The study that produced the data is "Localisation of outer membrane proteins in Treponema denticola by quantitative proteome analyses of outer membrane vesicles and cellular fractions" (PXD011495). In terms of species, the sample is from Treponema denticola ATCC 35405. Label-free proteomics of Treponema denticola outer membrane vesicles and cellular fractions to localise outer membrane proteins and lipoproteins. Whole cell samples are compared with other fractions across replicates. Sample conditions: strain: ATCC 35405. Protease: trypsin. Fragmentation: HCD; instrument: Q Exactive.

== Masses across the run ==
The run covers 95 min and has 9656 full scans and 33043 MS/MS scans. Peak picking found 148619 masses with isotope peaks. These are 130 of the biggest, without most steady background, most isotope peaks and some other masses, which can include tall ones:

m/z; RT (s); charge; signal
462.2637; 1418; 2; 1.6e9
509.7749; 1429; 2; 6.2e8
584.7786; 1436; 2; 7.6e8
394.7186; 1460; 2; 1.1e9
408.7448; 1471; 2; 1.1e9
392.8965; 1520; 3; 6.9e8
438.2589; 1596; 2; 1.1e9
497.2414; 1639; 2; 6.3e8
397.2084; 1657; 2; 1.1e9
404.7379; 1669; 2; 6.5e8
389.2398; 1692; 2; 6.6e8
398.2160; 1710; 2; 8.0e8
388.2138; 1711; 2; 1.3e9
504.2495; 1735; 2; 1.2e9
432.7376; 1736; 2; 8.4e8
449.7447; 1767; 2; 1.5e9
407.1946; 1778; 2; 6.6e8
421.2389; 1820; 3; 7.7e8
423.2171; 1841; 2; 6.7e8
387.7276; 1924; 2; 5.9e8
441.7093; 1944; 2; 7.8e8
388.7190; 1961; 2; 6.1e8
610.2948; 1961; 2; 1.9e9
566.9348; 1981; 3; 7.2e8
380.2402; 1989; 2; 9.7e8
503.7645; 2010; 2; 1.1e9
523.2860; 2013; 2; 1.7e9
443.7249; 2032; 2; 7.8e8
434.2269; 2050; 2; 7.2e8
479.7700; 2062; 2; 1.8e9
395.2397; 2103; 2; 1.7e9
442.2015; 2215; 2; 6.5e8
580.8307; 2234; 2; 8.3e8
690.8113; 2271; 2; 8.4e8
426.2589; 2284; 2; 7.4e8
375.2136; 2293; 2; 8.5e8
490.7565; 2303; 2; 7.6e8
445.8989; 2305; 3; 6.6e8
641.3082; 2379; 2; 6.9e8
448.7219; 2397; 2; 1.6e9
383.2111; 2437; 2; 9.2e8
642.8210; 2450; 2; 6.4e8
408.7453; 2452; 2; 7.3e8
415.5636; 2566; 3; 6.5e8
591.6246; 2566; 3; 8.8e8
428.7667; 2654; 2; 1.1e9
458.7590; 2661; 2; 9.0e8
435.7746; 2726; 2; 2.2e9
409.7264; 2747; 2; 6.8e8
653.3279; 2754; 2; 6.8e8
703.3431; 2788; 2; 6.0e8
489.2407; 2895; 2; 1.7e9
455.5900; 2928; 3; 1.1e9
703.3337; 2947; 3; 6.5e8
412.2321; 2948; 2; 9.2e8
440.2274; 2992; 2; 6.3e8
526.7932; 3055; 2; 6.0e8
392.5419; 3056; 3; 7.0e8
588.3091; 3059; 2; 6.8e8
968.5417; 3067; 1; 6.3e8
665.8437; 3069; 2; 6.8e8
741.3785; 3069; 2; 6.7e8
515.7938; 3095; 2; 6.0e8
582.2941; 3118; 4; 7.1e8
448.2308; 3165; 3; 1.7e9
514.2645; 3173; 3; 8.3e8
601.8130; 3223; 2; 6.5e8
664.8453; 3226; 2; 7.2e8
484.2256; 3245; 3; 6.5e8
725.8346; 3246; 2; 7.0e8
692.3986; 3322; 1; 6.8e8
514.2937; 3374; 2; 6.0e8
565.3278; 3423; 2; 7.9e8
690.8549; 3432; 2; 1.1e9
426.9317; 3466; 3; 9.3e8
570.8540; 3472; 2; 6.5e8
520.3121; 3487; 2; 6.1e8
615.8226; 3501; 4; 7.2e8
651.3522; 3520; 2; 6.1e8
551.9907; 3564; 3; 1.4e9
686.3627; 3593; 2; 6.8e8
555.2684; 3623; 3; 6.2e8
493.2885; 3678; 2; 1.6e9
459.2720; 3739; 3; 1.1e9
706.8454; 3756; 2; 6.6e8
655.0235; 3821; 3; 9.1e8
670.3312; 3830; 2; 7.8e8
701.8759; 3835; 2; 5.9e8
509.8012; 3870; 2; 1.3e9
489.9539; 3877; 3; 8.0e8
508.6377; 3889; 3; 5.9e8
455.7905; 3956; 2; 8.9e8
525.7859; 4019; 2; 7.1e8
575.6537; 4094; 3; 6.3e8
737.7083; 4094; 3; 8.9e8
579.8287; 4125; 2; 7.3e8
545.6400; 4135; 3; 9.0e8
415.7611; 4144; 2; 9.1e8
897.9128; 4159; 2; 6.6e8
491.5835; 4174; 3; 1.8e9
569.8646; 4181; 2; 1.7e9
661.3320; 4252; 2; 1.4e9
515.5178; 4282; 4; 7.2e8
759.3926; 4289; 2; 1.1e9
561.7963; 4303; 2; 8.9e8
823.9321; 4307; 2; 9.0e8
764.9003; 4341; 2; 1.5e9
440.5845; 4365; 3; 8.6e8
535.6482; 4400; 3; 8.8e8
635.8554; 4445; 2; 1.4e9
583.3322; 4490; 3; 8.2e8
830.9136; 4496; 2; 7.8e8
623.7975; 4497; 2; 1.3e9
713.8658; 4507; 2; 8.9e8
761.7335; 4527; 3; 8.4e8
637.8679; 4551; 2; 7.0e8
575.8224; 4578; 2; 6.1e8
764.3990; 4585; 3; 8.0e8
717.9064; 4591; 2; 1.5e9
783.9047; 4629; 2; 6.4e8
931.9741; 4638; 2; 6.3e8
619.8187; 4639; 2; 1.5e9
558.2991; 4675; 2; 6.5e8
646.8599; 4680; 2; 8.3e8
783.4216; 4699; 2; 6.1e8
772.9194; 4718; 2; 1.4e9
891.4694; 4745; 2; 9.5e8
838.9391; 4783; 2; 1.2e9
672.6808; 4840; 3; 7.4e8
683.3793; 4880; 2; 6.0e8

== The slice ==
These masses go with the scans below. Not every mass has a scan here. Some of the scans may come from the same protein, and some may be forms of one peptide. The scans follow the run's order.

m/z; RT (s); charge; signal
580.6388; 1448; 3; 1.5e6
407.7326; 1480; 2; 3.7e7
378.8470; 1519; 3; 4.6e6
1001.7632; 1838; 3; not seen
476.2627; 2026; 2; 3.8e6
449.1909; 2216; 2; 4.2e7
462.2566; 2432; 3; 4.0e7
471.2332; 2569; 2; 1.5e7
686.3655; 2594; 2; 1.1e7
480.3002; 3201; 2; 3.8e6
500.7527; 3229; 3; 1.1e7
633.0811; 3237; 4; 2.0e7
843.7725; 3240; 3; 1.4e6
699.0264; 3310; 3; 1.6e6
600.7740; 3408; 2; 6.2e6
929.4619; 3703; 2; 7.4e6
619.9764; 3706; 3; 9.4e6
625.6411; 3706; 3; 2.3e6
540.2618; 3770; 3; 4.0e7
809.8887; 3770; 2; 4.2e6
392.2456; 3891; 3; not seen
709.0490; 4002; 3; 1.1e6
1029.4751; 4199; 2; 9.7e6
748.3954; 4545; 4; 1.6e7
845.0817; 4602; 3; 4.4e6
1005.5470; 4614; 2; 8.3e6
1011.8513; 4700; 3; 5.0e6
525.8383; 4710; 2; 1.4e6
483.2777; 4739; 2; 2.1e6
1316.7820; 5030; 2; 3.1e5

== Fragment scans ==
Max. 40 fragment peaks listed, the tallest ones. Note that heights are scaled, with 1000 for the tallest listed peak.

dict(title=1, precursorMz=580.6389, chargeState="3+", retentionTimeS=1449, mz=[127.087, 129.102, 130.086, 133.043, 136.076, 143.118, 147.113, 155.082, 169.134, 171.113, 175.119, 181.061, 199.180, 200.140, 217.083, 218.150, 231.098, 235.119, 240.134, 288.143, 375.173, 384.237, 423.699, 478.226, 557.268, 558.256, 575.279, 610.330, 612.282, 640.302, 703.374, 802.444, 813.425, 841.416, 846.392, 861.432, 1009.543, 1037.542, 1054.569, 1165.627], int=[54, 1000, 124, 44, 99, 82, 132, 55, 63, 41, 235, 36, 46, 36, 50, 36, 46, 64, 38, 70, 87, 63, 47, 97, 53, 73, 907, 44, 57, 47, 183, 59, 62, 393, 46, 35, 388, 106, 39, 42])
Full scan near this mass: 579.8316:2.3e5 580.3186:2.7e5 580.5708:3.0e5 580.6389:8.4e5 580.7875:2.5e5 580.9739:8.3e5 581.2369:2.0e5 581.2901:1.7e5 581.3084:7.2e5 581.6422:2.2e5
Shortlist: {"INRPESSGPVKPSSER": "confident"}
Fragment ions: 175.119 y1; 478.226 y4; 575.279 y5; 288.143 y5(2+); 703.374 y6; 802.444 y7; 384.237 b3; 610.330 b5; 841.416 b8; 1037.542 b10; 1165.627 b11; 557.268 y5-H2O; 558.256 y5-NH3; 200.140 a2; 813.425 a8; 1009.543 a10; 127.087 int(GP-CO); 155.082 int(GP); 217.083 int(ES)

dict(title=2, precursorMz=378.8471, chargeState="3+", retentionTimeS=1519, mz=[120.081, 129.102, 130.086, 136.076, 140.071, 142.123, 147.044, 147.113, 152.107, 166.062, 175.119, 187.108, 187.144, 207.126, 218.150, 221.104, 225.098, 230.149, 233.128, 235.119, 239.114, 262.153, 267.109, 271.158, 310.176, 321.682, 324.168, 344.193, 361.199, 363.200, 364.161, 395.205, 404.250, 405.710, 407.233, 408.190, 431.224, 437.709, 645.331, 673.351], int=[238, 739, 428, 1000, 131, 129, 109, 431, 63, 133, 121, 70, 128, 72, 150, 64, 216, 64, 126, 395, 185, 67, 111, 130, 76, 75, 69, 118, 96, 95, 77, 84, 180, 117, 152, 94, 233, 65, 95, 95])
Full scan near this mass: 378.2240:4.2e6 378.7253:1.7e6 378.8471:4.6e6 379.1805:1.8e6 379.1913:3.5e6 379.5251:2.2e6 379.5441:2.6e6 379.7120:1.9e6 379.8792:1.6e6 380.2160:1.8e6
Shortlist: {"YPHELSGGM[+15.9949]K": "fairly confident"}
Fragment ions: 147.113 y1; 408.190 y4; 437.709 y8(2+); 129.102 y1-H2O; 130.086 y1-NH3; 230.149 y2-CH4SO; 344.193 y4-CH4SO; 431.224 y5-CH4SO; 239.114 y5-H2O(2+); 673.351 y7-CH4SO; 405.710 y8-CH4SO(2+); 233.128 a2; 364.161 int(PHE); 136.076 imm(Y)

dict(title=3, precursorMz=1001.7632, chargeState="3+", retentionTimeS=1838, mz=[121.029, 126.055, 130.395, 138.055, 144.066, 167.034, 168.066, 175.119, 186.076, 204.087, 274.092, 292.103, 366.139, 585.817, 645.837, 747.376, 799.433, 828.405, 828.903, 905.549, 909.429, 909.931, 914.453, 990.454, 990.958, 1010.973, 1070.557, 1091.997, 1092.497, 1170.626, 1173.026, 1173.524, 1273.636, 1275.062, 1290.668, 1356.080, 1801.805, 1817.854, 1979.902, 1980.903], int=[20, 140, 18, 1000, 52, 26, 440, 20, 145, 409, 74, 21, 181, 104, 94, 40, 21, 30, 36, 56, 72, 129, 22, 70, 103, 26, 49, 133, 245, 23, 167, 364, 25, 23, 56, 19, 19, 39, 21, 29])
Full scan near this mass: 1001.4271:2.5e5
Shortlist: unidentified

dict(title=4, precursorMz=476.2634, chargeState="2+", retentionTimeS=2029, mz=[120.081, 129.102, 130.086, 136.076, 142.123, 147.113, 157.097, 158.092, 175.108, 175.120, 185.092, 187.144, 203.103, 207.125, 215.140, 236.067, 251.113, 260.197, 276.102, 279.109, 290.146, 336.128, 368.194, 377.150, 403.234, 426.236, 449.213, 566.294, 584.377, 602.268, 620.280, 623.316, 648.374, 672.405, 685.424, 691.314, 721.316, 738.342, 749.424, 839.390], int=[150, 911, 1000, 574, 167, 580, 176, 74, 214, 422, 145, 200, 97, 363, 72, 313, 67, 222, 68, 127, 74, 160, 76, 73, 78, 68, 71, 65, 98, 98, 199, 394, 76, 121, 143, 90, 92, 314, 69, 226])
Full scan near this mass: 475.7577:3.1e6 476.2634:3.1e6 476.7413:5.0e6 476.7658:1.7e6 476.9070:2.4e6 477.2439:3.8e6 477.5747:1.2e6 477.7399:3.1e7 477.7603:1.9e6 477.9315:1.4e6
Shortlist: {"TTTGM[+15.9949]ALLK": "confident"}
Fragment ions: 147.113 y1; 260.197 y2; 648.374 y6; 749.424 y7; 203.103 b2; 129.102 y1-H2O; 130.086 y1-NH3; 584.377 y6-CH4SO; 685.424 y7-CH4SO; 185.092 b2-H2O; 175.108 a2; 276.102 int(GM[+15.9949]A); 377.150 int(TGM[+15.9949]A)

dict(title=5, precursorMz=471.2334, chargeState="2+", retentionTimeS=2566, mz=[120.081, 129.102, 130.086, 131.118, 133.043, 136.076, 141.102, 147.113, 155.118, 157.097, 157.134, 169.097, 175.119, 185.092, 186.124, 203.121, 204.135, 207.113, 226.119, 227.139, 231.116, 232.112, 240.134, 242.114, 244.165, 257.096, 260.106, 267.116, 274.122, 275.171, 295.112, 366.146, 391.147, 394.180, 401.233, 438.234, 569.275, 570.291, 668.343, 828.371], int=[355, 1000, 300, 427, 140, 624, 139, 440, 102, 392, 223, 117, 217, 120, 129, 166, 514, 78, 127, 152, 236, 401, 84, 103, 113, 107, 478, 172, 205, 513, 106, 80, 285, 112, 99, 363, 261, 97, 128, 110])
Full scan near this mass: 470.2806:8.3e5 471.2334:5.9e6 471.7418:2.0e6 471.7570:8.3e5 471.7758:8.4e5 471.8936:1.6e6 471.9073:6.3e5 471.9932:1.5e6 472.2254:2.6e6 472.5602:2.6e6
Shortlist: {"IC[+57.0215]VMYAGK": "confident"}
Fragment ions: 147.113 y1; 204.135 y2; 275.171 y3; 438.234 y4; 569.275 y5; 668.343 y6; 828.371 y7; 274.122 b2; 129.102 y1-H2O; 130.086 y1-NH3; 186.124 y2-H2O; 366.146 int(MYA); 391.147 int(C[+57.0215]VM); 394.180 int(VMY); 133.043 imm(C(cam)); 136.076 imm(Y)

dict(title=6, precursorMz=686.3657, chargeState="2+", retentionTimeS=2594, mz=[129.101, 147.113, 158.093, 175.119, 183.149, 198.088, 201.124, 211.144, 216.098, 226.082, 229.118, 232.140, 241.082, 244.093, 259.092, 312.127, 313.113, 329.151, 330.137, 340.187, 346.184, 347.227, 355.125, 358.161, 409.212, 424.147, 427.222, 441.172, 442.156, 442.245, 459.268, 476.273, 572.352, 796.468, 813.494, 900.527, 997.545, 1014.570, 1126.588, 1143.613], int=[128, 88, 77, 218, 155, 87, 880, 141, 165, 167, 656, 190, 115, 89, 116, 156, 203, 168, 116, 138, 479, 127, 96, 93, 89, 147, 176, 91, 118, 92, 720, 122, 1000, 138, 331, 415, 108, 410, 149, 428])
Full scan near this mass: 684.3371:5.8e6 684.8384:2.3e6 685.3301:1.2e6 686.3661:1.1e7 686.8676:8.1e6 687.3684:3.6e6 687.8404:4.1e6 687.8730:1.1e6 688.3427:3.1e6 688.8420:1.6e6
Shortlist: {"VEENSQIIINGR": "confident"}
Fragment ions: 175.119 y1; 232.140 y2; 346.184 y3; 459.268 y4; 572.352 y5; 813.494 y7; 900.527 y8; 1014.570 y9; 1143.613 y10; 229.118 b2; 358.161 b3; 158.093 y1-NH3; 442.245 y4-NH3; 796.468 y7-NH3; 997.545 y9-NH3; 1126.588 y10-NH3; 201.124 a2; 198.088 int(SQ-H2O); 216.098 int(SQ); 226.082 int(EN-H2O); 241.082 int(EE-H2O); 244.093 int(EN); 259.092 int(EE)

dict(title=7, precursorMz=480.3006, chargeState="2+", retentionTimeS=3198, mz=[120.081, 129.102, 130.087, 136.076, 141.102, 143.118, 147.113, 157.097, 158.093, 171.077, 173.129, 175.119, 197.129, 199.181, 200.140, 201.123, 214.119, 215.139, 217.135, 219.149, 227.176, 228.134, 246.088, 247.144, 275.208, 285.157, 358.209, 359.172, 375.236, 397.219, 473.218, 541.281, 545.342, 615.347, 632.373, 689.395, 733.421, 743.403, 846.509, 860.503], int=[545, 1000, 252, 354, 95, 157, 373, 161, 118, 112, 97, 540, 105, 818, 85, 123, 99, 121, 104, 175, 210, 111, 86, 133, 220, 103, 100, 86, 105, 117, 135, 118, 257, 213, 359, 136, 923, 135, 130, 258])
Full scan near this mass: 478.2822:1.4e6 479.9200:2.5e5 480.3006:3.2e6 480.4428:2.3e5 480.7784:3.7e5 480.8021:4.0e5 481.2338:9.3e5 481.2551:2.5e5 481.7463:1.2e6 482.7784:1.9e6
Shortlist: {"LLTSGLTVR": "fairly confident"}
Fragment ions: 175.119 y1; 375.236 y3; 545.342 y5; 632.373 y6; 733.421 y7; 846.509 y8; 227.176 b2; 158.093 y1-NH3; 358.209 y3-NH3; 615.347 y6-NH3; 199.181 a2; 173.129 int(TV-CO); 197.129 int(LT-H2O); 201.123 int(TV); 215.139 int(LT)

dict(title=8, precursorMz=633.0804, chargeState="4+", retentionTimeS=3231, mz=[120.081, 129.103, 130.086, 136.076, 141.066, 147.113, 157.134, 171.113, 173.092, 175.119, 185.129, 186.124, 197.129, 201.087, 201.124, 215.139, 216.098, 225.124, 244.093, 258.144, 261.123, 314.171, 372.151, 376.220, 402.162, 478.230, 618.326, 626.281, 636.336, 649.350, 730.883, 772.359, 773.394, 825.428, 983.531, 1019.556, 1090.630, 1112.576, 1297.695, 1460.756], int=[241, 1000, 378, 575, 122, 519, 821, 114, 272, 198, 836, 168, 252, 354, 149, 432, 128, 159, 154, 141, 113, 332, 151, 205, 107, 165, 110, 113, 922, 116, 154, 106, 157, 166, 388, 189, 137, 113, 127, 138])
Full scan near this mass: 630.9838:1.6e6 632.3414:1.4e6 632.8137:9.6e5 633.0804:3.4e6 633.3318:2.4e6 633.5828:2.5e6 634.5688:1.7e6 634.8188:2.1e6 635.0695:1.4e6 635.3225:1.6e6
Shortlist: {"IAELGTNEQIYGKEPLHPYTQK": "fairly confident"}
Fragment ions: 147.113 y1; 376.220 y3; 636.336 y5; 773.394 y6; 983.531 y8; 1112.576 y9; 1297.695 y11; 649.350 y11(2+); 1460.756 y12; 730.883 y12(2+); 185.129 b2; 314.171 b3; 129.103 y1-H2O; 130.086 y1-NH3; 258.144 y2-NH3; 618.326 y5-H2O; 157.134 a2; 171.113 int(LG); 173.092 int(AE-CO); 186.124 int(GK); 201.087 int(AE); 216.098 int(TN); 244.093 int(NE); 261.123 int(PY); 372.151 int(NEQ); 402.162 int(GTNE); 478.230 int(YGKE); 136.076 imm(Y)

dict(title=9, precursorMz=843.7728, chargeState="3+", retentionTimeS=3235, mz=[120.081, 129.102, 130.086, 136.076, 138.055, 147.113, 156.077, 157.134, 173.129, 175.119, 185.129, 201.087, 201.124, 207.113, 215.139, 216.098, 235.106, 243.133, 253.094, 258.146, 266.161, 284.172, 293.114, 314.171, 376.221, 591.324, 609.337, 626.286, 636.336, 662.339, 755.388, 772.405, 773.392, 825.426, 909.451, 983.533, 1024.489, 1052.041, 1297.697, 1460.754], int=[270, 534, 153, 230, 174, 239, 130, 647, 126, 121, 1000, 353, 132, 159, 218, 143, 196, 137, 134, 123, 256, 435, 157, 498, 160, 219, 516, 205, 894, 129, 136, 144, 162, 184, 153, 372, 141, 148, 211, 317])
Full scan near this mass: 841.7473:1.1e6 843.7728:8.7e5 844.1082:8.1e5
The same neutral mass as scan 8, in a different charge state and at about the same time. The peaks in common include that scan's b3, y1, y3, y5, y6, y8, y11 and y12.
Shortlist: {"IAELGTNEQIYGKEPLHPYTQK": "fairly confident"}
Fragment ions: 147.113 y1; 376.221 y3; 636.336 y5; 773.392 y6; 983.533 y8; 1297.697 y11; 1460.754 y12; 1052.041 y18(2+); 185.129 b2; 314.171 b3; 129.102 y1-H2O; 130.086 y1-NH3; 258.146 y2-NH3; 755.388 y6-H2O; 157.134 a2; 201.087 int(AE); 215.139 int(EL-CO); 216.098 int(TN); 243.133 int(EL); 136.076 imm(Y)

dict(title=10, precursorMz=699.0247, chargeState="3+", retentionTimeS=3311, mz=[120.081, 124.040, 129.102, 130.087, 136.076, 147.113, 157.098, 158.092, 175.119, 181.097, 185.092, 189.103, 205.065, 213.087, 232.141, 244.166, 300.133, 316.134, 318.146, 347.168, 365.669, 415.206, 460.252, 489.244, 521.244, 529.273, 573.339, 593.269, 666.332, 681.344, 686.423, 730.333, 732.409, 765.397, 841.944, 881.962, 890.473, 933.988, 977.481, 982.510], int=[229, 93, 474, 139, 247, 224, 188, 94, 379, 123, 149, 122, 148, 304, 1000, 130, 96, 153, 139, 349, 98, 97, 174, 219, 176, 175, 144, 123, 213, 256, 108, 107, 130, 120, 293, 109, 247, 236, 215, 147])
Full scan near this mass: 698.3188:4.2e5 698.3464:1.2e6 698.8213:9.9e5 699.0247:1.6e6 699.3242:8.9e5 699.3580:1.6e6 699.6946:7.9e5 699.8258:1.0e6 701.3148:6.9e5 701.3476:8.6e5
Shortlist: {"MPSPPGRVEENSQIIIN[+0.9840]GR": "confident"}
Fragment ions: 175.119 y1; 232.141 y2; 347.168 y3; 460.252 y4; 573.339 y5; 686.423 y6; 841.944 y15(2+); 890.473 y16(2+); 933.988 y17(2+); 982.510 y18(2+); 316.134 b3; 158.092 y1-NH3; 881.962 y16-NH3(2+); 157.098 int(PS-CO); 185.092 int(PS)

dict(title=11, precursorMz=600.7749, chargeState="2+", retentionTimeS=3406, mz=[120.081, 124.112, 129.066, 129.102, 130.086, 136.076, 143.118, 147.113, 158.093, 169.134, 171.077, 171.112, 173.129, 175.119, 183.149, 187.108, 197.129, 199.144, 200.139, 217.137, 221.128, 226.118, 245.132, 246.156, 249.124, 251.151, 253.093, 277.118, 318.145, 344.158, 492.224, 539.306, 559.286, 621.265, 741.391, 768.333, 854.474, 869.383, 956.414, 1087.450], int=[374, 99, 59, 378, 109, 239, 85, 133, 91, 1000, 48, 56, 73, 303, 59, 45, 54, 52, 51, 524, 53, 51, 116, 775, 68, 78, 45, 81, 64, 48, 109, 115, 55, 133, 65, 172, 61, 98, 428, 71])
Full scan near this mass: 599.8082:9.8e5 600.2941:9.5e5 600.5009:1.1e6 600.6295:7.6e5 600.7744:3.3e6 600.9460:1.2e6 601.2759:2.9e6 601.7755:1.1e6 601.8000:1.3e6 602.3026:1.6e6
Shortlist: {"LMSTFEMDAR": "confident"}
Fragment ions: 175.119 y1; 246.156 y2; 492.224 y4; 621.265 y5; 768.333 y6; 869.383 y7; 956.414 y8; 1087.450 y9; 245.132 b2; 158.093 y1-NH3; 344.158 y3-NH3; 217.137 a2; 221.128 int(TF-CO); 249.124 int(TF); 277.118 int(FE); 120.081 imm(F)

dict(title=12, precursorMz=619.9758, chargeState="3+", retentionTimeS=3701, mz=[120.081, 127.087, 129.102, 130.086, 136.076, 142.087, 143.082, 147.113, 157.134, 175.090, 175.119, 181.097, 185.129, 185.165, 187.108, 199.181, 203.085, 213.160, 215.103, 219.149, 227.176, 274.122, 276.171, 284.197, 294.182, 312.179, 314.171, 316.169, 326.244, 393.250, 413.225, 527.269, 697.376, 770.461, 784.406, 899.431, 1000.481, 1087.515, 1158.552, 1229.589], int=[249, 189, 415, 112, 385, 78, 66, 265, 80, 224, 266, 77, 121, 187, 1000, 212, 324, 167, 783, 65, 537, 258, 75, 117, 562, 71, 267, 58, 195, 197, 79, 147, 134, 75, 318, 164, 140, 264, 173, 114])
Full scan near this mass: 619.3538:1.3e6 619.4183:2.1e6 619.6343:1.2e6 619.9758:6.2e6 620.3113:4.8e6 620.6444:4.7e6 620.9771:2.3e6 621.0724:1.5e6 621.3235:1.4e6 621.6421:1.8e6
Shortlist: {"DVVLAMAASTDSGINTHR": "confident"}
Fragment ions: 175.119 y1; 312.179 y2; 413.225 y3; 527.269 y4; 697.376 y6; 784.406 y7; 899.431 y8; 1000.481 y9; 1087.515 y10; 1158.552 y11; 1229.589 y12; 215.103 b2; 314.171 b3; 187.108 a2; 143.082 int(AA); 157.134 int(LA-CO); 175.090 int(AM-CO); 185.129 int(LA); 185.165 int(VL-CO); 203.085 int(AM); 213.160 int(VL); 274.122 int(AMA); 284.197 int(VLA); 316.169 int(LAM)

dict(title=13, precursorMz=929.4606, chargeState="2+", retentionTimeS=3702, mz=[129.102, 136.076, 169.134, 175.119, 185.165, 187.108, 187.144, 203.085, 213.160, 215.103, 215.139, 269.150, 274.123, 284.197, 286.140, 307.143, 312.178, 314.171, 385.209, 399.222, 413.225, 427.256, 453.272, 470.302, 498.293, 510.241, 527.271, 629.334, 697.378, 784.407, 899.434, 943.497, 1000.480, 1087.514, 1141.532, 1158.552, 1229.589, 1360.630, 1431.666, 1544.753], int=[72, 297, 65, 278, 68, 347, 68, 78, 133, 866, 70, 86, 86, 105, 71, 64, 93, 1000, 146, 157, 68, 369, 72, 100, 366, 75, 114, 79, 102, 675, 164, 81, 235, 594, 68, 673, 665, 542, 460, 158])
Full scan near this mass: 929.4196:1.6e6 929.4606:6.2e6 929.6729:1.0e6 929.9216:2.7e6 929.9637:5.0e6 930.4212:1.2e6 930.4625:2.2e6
Same neutral mass as scan 12, at another charge and at about the same time. Recurring here: that scan's y4, y6, y7, y8, y9, y10, y11 and y12.
Shortlist: {"DVVLAMAASTDSGINTHR": "confident"}
Fragment ions: 175.119 y1; 312.178 y2; 413.225 y3; 527.271 y4; 697.378 y6; 784.407 y7; 899.434 y8; 1000.480 y9; 1087.514 y10; 1158.552 y11; 1229.589 y12; 1360.630 y13; 1431.666 y14; 1544.753 y15; 215.103 b2; 314.171 b3; 427.256 b4; 498.293 b5; 629.334 b6; 510.241 y4-NH3; 1141.532 y11-NH3; 187.108 a2; 185.165 int(VL-CO); 203.085 int(AM); 213.160 int(VL); 274.123 int(AMA); 284.197 int(VLA)

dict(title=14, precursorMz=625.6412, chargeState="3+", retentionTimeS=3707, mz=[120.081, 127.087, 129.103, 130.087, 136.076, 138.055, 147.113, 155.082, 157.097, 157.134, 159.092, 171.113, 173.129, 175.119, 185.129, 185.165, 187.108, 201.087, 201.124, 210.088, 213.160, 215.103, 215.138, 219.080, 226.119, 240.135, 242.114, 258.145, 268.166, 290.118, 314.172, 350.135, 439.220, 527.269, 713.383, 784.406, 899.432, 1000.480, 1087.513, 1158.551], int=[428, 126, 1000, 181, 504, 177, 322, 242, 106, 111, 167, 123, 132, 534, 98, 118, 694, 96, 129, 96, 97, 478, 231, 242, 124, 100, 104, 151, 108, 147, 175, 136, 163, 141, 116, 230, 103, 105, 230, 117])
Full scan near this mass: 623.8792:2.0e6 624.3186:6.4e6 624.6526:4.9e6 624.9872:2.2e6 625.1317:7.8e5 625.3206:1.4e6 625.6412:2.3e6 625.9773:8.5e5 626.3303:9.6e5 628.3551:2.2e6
Shortlist: {"DVVLAM[+15.9949]AASTDSGINTHR selected as M+1": "confident"}
Fragment ions: 175.119 y1; 527.269 y4; 784.406 y7; 899.432 y8; 1000.480 y9; 1087.513 y10; 1158.551 y11; 215.103 b2; 314.172 b3; 187.108 a2; 240.135 int(SGI-H2O); 258.145 int(SGI); 290.118 int(AM[+15.9949]A)

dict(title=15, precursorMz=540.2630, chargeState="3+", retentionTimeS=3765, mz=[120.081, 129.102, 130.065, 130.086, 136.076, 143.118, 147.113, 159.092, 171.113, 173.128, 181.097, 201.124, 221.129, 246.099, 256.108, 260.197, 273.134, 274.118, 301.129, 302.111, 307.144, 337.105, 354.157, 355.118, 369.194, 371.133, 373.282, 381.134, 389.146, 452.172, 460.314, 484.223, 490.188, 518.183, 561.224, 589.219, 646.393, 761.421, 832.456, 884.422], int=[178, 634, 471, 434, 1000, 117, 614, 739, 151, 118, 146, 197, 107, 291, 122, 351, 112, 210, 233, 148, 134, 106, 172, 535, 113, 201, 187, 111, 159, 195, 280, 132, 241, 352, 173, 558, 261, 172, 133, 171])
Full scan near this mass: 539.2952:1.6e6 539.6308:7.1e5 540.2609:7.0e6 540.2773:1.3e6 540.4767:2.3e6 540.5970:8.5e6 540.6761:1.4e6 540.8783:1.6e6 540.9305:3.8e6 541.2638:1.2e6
Shortlist: {"GC[+57.0215]HYAPTADWSLLK": "confident"}
Fragment ions: 147.113 y1; 260.197 y2; 373.282 y3; 460.314 y4; 646.393 y5; 761.421 y6; 832.456 y7; 355.118 b3; 518.183 b4; 589.219 b5; 129.102 y1-H2O; 130.086 y1-NH3; 337.105 b3-H2O; 490.188 a4; 561.224 a5; 173.128 int(SL-CO); 201.124 int(SL); 256.108 int(WS-H2O); 273.134 int(HY-CO); 274.118 int(WS); 301.129 int(HY); 302.111 int(DW); 371.133 int(DWS-H2O); 389.146 int(DWS); 136.076 imm(Y); 159.092 imm(W)

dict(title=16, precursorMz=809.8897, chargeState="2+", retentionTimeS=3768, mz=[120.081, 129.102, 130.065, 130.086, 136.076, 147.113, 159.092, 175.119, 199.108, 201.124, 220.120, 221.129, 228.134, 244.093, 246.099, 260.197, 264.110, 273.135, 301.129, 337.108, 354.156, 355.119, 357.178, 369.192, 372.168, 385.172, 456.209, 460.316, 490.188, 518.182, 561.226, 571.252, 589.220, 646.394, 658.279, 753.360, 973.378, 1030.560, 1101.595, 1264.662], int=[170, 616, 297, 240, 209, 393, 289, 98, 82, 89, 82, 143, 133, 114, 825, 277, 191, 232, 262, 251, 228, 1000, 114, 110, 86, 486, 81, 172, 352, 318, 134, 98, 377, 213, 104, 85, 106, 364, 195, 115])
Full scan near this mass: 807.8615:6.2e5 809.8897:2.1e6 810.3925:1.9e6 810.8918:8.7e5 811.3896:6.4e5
The same neutral mass as scan 15, at another charge and at about the same time. Shared peaks include that scan's b3, b4, b5, y1, y2, y4 and y5.
Shortlist: {"GC[+57.0215]HYAPTADWSLLK": "confident"}
Fragment ions: 147.113 y1; 260.197 y2; 460.316 y4; 646.394 y5; 1030.560 y9; 1101.595 y10; 1264.662 y11; 355.119 b3; 518.182 b4; 589.220 b5; 973.378 b9; 129.102 y1-H2O; 130.086 y1-NH3; 337.108 b3-H2O; 490.188 a4; 561.226 a5; 199.108 int(PT); 201.124 int(SL); 273.135 int(HY-CO); 301.129 int(HY); 372.168 int(HYA); 385.172 int(PTAD); 571.252 int(PTADW); 136.076 imm(Y); 159.092 imm(W)

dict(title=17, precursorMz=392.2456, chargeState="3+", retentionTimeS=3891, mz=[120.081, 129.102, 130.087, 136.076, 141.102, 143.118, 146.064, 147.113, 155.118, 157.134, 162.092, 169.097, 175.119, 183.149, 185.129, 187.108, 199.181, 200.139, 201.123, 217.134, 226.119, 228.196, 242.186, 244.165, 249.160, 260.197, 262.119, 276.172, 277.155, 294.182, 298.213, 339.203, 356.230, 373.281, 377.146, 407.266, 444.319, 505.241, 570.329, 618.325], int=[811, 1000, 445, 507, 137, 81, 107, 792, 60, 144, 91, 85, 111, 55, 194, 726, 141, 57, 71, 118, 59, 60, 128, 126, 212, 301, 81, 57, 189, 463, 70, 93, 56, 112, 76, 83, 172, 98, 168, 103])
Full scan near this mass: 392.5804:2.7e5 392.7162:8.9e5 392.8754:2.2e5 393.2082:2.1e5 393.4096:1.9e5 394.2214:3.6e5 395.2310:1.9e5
Shortlist: {"LKNFDIALIK": "confident"}
Fragment ions: 147.113 y1; 260.197 y2; 373.281 y3; 444.319 y4; 242.186 b2; 356.230 b3; 618.325 b5; 129.102 y1-H2O; 130.087 y1-NH3; 339.203 b3-NH3; 298.213 int(IAL); 377.146 int(NFD); 505.241 int(KNFD); 120.081 imm(F)

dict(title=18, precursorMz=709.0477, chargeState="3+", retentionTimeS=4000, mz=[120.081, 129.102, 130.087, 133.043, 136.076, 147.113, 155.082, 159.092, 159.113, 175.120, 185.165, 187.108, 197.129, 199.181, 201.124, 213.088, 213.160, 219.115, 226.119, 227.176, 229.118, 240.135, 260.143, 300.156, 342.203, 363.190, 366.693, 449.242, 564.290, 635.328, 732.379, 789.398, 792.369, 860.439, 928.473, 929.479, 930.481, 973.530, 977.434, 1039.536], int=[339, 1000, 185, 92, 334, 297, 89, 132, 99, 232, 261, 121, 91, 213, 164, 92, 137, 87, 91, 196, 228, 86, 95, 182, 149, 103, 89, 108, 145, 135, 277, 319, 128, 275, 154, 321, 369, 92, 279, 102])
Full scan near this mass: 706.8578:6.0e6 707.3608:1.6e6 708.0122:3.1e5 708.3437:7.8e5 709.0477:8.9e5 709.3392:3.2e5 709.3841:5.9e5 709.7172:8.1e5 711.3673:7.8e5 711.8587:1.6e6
Shortlist: {"IVEEEKPDVLIAGPAFNAGR": "confident"}
Fragment ions: 175.120 y1; 564.290 y5; 635.328 y6; 732.379 y7; 366.693 y7(2+); 789.398 y8; 860.439 y9; 973.530 y10; 213.160 b2; 342.203 b3; 1039.536 b9; 185.165 a2; 226.119 int(AGP); 120.081 imm(F)

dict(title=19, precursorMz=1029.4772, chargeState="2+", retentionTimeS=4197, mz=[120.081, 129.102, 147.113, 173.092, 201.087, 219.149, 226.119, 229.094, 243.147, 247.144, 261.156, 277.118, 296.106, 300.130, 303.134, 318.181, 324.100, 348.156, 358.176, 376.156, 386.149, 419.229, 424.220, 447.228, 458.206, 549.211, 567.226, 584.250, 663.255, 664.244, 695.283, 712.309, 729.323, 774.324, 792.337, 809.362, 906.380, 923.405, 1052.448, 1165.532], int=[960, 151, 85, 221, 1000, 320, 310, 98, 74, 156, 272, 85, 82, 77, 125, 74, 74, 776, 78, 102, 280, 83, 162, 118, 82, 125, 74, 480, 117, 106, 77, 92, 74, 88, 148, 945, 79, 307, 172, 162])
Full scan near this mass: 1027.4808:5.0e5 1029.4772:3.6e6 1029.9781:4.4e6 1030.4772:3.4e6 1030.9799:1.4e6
Shortlist: {"AEFVANNFLENPQC[+57.0215]YNK": "confident"}
Fragment ions: 147.113 y1; 261.156 y2; 424.220 y3; 584.250 y4; 712.309 y5; 809.362 y6; 923.405 y7; 1052.448 y8; 1165.532 y9; 201.087 b2; 348.156 b3; 447.228 b4; 129.102 y1-H2O; 243.147 y2-H2O; 567.226 y4-NH3; 695.283 y5-NH3; 792.337 y6-NH3; 906.380 y7-NH3; 729.323 b7-NH3; 173.092 a2; 419.229 a4; 219.149 int(FV-CO); 226.119 int(PQ); 229.094 int(NN); 247.144 int(FV); 277.118 int(EF); 296.106 int(C[+57.0215]Y-CO); 300.130 int(ANN); 318.181 int(FVA); 324.100 int(C[+57.0215]Y); 386.149 int(PQC[+57.0215]); 549.211 int(PQC[+57.0215]Y); 663.255 int(PQC[+57.0215]YN); 120.081 imm(F)

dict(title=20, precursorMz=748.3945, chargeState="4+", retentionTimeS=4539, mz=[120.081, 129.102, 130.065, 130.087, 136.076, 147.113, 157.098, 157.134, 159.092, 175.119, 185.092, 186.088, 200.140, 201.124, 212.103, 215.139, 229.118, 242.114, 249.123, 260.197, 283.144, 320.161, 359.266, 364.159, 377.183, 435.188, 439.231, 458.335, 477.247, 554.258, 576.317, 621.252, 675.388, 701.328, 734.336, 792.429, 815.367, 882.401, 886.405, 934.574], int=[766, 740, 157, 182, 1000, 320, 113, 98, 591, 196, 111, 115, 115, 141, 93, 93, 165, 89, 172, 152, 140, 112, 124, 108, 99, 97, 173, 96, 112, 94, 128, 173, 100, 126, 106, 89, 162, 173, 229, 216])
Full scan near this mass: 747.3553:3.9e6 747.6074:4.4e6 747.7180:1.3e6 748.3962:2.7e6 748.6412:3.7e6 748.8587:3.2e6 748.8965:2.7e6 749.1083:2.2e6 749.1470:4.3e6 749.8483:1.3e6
Shortlist: {"IDADTFAITPSGYGYENLKPEHIVVLK": "fairly confident"}
Fragment ions: 147.113 y1; 260.197 y2; 359.266 y3; 458.335 y4; 934.574 y8; 229.118 b2; 734.336 b7; 129.102 y1-H2O; 130.087 y1-NH3; 201.124 a2; 157.098 int(PS-CO); 185.092 int(PS); 215.139 int(IT); 242.114 int(PSG); 249.123 int(TF); 320.161 int(TFA); 364.159 int(PEH); 435.188 int(ADTF); 477.247 int(PEHI); 576.317 int(PEHIV); 675.388 int(PEHIVV); 120.081 imm(F); 136.076 imm(Y)

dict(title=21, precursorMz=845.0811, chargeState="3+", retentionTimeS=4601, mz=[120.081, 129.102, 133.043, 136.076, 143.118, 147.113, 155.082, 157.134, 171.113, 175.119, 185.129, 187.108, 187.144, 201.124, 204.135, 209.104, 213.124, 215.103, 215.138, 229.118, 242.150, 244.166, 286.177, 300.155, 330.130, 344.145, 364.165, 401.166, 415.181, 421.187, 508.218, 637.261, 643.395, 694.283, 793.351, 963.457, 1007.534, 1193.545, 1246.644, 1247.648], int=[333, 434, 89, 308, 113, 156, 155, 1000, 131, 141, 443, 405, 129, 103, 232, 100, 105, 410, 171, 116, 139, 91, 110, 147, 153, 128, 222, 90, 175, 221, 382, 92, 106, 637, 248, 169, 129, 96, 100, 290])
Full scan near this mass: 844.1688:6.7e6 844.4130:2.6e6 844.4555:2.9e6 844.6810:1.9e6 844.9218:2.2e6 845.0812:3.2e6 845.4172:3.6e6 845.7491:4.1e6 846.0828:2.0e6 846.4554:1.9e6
Shortlist: {"ALDDVSFTLHAGETLGLVGESGC[+57.0215]GK": "confident"}
Fragment ions: 147.113 y1; 204.135 y2; 364.165 y3; 421.187 y4; 508.218 y5; 637.261 y6; 694.283 y7; 793.351 y8; 963.457 y10; 185.129 b2; 300.155 b3; 415.181 b4; 129.102 y1-H2O; 187.108 y2-NH3; 157.134 a2; 143.118 int(LG-CO); 171.113 int(LG); 187.144 int(TL-CO); 201.124 int(LD-CO); 209.104 int(HA); 215.103 int(DV); 215.138 int(TL); 229.118 int(LD); 330.130 int(DDV); 344.145 int(LDD); 120.081 imm(F); 133.043 imm(C(cam))

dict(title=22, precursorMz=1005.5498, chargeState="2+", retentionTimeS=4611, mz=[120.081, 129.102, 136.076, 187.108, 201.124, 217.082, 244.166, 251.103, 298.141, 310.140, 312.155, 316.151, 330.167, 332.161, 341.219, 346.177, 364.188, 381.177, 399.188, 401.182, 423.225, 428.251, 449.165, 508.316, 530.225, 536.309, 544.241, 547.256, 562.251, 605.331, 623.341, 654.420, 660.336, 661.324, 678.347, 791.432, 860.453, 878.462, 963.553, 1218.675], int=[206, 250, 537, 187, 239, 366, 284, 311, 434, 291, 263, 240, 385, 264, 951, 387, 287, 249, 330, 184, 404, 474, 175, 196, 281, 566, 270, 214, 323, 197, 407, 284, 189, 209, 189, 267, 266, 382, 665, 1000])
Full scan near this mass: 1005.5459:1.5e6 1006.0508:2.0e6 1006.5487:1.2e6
Shortlist: {"VSELSYIPGTPPDLISPPK": "confident"}
Fragment ions: 244.166 y2; 341.219 y3; 428.251 y4; 654.420 y6; 963.553 y9; 1218.675 y12; 791.432 y15(2+); 187.108 b2; 316.151 b3; 129.102 y1-H2O; 298.141 b3-H2O; 661.324 b6-H2O; 201.124 int(LS); 217.082 int(SE); 251.103 int(SY); 310.140 int(PPD); 312.155 int(SEL-H2O); 330.167 int(SEL); 346.177 int(LSY-H2O); 364.188 int(LSY); 423.225 int(PPDL); 536.309 int(PPDLI); 623.341 int(PPDLIS); 136.076 imm(Y)

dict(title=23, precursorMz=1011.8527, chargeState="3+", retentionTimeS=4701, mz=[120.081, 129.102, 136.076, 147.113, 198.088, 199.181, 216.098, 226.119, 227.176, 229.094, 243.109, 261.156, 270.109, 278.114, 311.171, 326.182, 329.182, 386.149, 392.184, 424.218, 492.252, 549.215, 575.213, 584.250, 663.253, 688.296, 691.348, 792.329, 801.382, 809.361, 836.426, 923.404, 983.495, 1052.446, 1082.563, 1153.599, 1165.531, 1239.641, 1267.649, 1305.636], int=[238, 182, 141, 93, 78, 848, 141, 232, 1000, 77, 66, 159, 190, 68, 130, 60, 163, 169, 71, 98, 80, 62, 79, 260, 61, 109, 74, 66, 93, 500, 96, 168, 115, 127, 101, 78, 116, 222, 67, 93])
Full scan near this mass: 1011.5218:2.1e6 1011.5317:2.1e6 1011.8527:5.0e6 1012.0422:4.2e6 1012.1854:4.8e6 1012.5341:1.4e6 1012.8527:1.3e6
Shortlist: {"ILLPGDPLRAEFVANNFLENPQC[+57.0215]YNK selected as M+1": "fairly confident"}
Fragment ions: 147.113 y1; 261.156 y2; 424.218 y3; 584.250 y4; 809.361 y6; 923.404 y7; 1052.446 y8; 1165.531 y9; 227.176 b2; 129.102 y1-H2O; 792.329 y6-NH3; 199.181 a2; 226.119 int(PQ); 229.094 int(NN); 270.109 int(PGD); 278.114 int(YN); 386.149 int(PQC[+57.0215]); 549.215 int(PQC[+57.0215]Y); 663.253 int(PQC[+57.0215]YN); 120.081 imm(F); 136.076 imm(Y)

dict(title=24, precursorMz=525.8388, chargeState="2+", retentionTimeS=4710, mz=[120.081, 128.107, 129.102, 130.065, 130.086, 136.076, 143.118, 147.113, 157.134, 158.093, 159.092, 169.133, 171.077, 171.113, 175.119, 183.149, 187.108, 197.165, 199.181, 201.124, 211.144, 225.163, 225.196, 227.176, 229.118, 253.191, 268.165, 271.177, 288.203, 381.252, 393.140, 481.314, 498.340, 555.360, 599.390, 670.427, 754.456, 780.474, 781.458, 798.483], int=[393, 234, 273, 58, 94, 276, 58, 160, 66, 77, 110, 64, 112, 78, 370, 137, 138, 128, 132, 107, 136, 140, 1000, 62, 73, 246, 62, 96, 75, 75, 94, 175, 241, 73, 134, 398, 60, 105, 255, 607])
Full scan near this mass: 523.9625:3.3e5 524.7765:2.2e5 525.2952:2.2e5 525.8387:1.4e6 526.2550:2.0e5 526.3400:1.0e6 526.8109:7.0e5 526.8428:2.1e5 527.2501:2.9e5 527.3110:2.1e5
Shortlist: {"[+26.0157]-LLQATPLLR": "fairly confident"}
Fragment ions: 175.119 y1; 288.203 y2; 498.340 y4; 599.390 y5; 670.427 y6; 798.483 y7; 253.191 b2; 381.252 b3; 158.093 y1-NH3; 271.177 y2-NH3; 481.314 y4-NH3; 780.474 y7-H2O; 781.458 y7-NH3; 225.196 a2; 183.149 int(PL-CO); 199.181 int(LL-CO); 211.144 int(PL); 227.176 int(LL)

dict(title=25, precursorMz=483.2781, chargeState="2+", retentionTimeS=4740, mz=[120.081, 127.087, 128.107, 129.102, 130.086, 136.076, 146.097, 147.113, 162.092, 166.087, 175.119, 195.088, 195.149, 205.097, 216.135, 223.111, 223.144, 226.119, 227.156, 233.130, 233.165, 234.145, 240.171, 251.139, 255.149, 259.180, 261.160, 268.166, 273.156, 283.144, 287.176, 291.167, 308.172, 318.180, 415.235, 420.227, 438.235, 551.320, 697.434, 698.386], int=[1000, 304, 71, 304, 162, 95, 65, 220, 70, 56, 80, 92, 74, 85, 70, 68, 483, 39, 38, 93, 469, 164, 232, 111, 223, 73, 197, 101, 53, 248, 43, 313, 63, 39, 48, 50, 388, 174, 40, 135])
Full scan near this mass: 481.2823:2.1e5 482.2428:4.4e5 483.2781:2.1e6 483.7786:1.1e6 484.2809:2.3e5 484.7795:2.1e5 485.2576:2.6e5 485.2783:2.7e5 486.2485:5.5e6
Shortlist: none found

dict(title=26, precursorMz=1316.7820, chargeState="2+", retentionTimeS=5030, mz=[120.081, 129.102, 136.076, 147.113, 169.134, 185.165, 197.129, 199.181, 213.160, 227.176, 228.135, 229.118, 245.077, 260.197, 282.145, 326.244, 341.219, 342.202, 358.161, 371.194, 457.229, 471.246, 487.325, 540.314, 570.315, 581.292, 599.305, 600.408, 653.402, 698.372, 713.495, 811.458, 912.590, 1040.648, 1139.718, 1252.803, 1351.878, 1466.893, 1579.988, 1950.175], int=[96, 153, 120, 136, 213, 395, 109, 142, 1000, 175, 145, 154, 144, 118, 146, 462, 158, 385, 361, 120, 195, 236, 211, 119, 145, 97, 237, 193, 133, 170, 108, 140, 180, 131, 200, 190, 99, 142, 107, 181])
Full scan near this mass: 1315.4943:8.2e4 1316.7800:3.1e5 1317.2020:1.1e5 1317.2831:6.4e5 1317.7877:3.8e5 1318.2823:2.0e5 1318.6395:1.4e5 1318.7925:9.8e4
Shortlist: {"LVILDEPTTALDVIVQAQIINLLK": "confident"}
Fragment ions: 147.113 y1; 260.197 y2; 487.325 y4; 600.408 y5; 713.495 y6; 912.590 y8; 1040.648 y9; 1139.718 y10; 1252.803 y11; 1351.878 y12; 1466.893 y13; 1579.988 y14; 1950.175 y18; 213.160 b2; 326.244 b3; 129.102 y1-H2O; 185.165 a2; 199.181 int(IL-CO); 227.176 int(IL); 228.135 int(VQ); 229.118 int(LD); 245.077 int(DE); 341.219 int(IVQ); 342.202 int(ILD); 358.161 int(LDE); 371.194 int(PTTA); 471.246 int(ILDE); 599.305 int(PTTALD)

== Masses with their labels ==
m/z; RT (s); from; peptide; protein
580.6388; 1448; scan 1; INRPESSGPVKPSSER; L-fuculose phosphate aldolase, putative (Q73PE3)
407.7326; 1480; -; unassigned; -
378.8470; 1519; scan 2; YPHELSGGM[+15.9949]K; Oligopeptide/dipeptide ABC transporter, ATP-binding protein (Q73NS7)
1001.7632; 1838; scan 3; unassigned; -
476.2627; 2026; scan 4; TTTGM[+15.9949]ALLK; Oligopeptide/dipeptide ABC transporter, ATP-binding protein (Q73NS7)
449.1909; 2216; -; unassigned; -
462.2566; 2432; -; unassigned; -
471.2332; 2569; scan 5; IC[+57.0215]VMYAGK; Oligopeptide/dipeptide ABC transporter, ATP-binding protein (Q73NS7)
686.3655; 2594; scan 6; VEENSQIIINGR; Oligopeptide/dipeptide ABC transporter, ATP-binding protein (Q73NS7)
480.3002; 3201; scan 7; LLTSGLTVR; L-fuculose phosphate aldolase, putative (Q73PE3)
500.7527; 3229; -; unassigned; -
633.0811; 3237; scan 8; IAELGTNEQIYGKEPLHPYTQK; Oligopeptide/dipeptide ABC transporter, ATP-binding protein (Q73NS7)
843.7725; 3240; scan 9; IAELGTNEQIYGKEPLHPYTQK; Oligopeptide/dipeptide ABC transporter, ATP-binding protein (Q73NS7)
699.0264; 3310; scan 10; MPSPPGRVEENSQIIIN[+0.9840]GR; Oligopeptide/dipeptide ABC transporter, ATP-binding protein (Q73NS7)
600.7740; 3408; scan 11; LMSTFEMDAR; Rpn family recombination-promoting nuclease/putative transposase (Q73KM1)
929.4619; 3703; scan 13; DVVLAMAASTDSGINTHR; deoD
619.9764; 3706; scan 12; DVVLAMAASTDSGINTHR; deoD
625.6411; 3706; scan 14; DVVLAM[+15.9949]AASTDSGINTHR selected as M+1; deoD
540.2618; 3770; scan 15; GC[+57.0215]HYAPTADWSLLK; deoD
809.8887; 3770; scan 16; GC[+57.0215]HYAPTADWSLLK; deoD
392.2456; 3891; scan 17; LKNFDIALIK; Rpn family recombination-promoting nuclease/putative transposase (Q73KM1)
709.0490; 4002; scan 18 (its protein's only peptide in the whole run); IVEEEKPDVLIAGPAFNAGR; grdB-1 (rests on one peptide)
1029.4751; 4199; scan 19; AEFVANNFLENPQC[+57.0215]YNK; deoD
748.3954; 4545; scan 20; IDADTFAITPSGYGYENLKPEHIVVLK; L-fuculose phosphate aldolase, putative (Q73PE3)
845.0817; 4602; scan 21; ALDDVSFTLHAGETLGLVGESGC[+57.0215]GK; Oligopeptide/dipeptide ABC transporter, ATP-binding protein (Q73NS7)
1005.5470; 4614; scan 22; VSELSYIPGTPPDLISPPK; Oligopeptide/dipeptide ABC transporter, ATP-binding protein (Q73NS7)
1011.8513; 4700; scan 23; ILLPGDPLRAEFVANNFLENPQC[+57.0215]YNK selected as M+1; deoD
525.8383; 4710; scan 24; [+26.0157]-LLQATPLLR; Oligopeptide/dipeptide ABC transporter, ATP-binding protein (Q73NS7)
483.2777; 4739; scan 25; unassigned; -
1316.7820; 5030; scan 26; LVILDEPTTALDVIVQAQIINLLK; Oligopeptide/dipeptide ABC transporter, ATP-binding protein (Q73NS7)

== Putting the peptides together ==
- Scans 1, 7 and 20: 3 peptides of L-fuculose phosphate aldolase, putative (TDE_0856, Q73PE3). These scans cover residues 17-25 and 34-76 of its 395 residues.
- Scans 2, 4, 5, 6, 8, 9, 10, 21, 22, 24 and 26: 10 peptides of Oligopeptide/dipeptide ABC transporter, ATP-binding protein (TDE_1075, Q73NS7). These scans cover residues 26-78, 154-163, 178-201, 228-266 and 269-287 of its 325 residues.
- Scans 11 and 17: 2 peptides of Rpn family recombination-promoting nuclease/putative transposase (TDE_2196, Q73KM1). These scans cover residues 206-215 and 232-241 of its 254 residues.
- Scans 12, 13, 14, 15, 16, 19 and 23: 4 peptides of Uridine phosphorylase (deoD, Q73QI0). These scans cover residues 16-41, 102-119 and 122-135 of its 233 residues.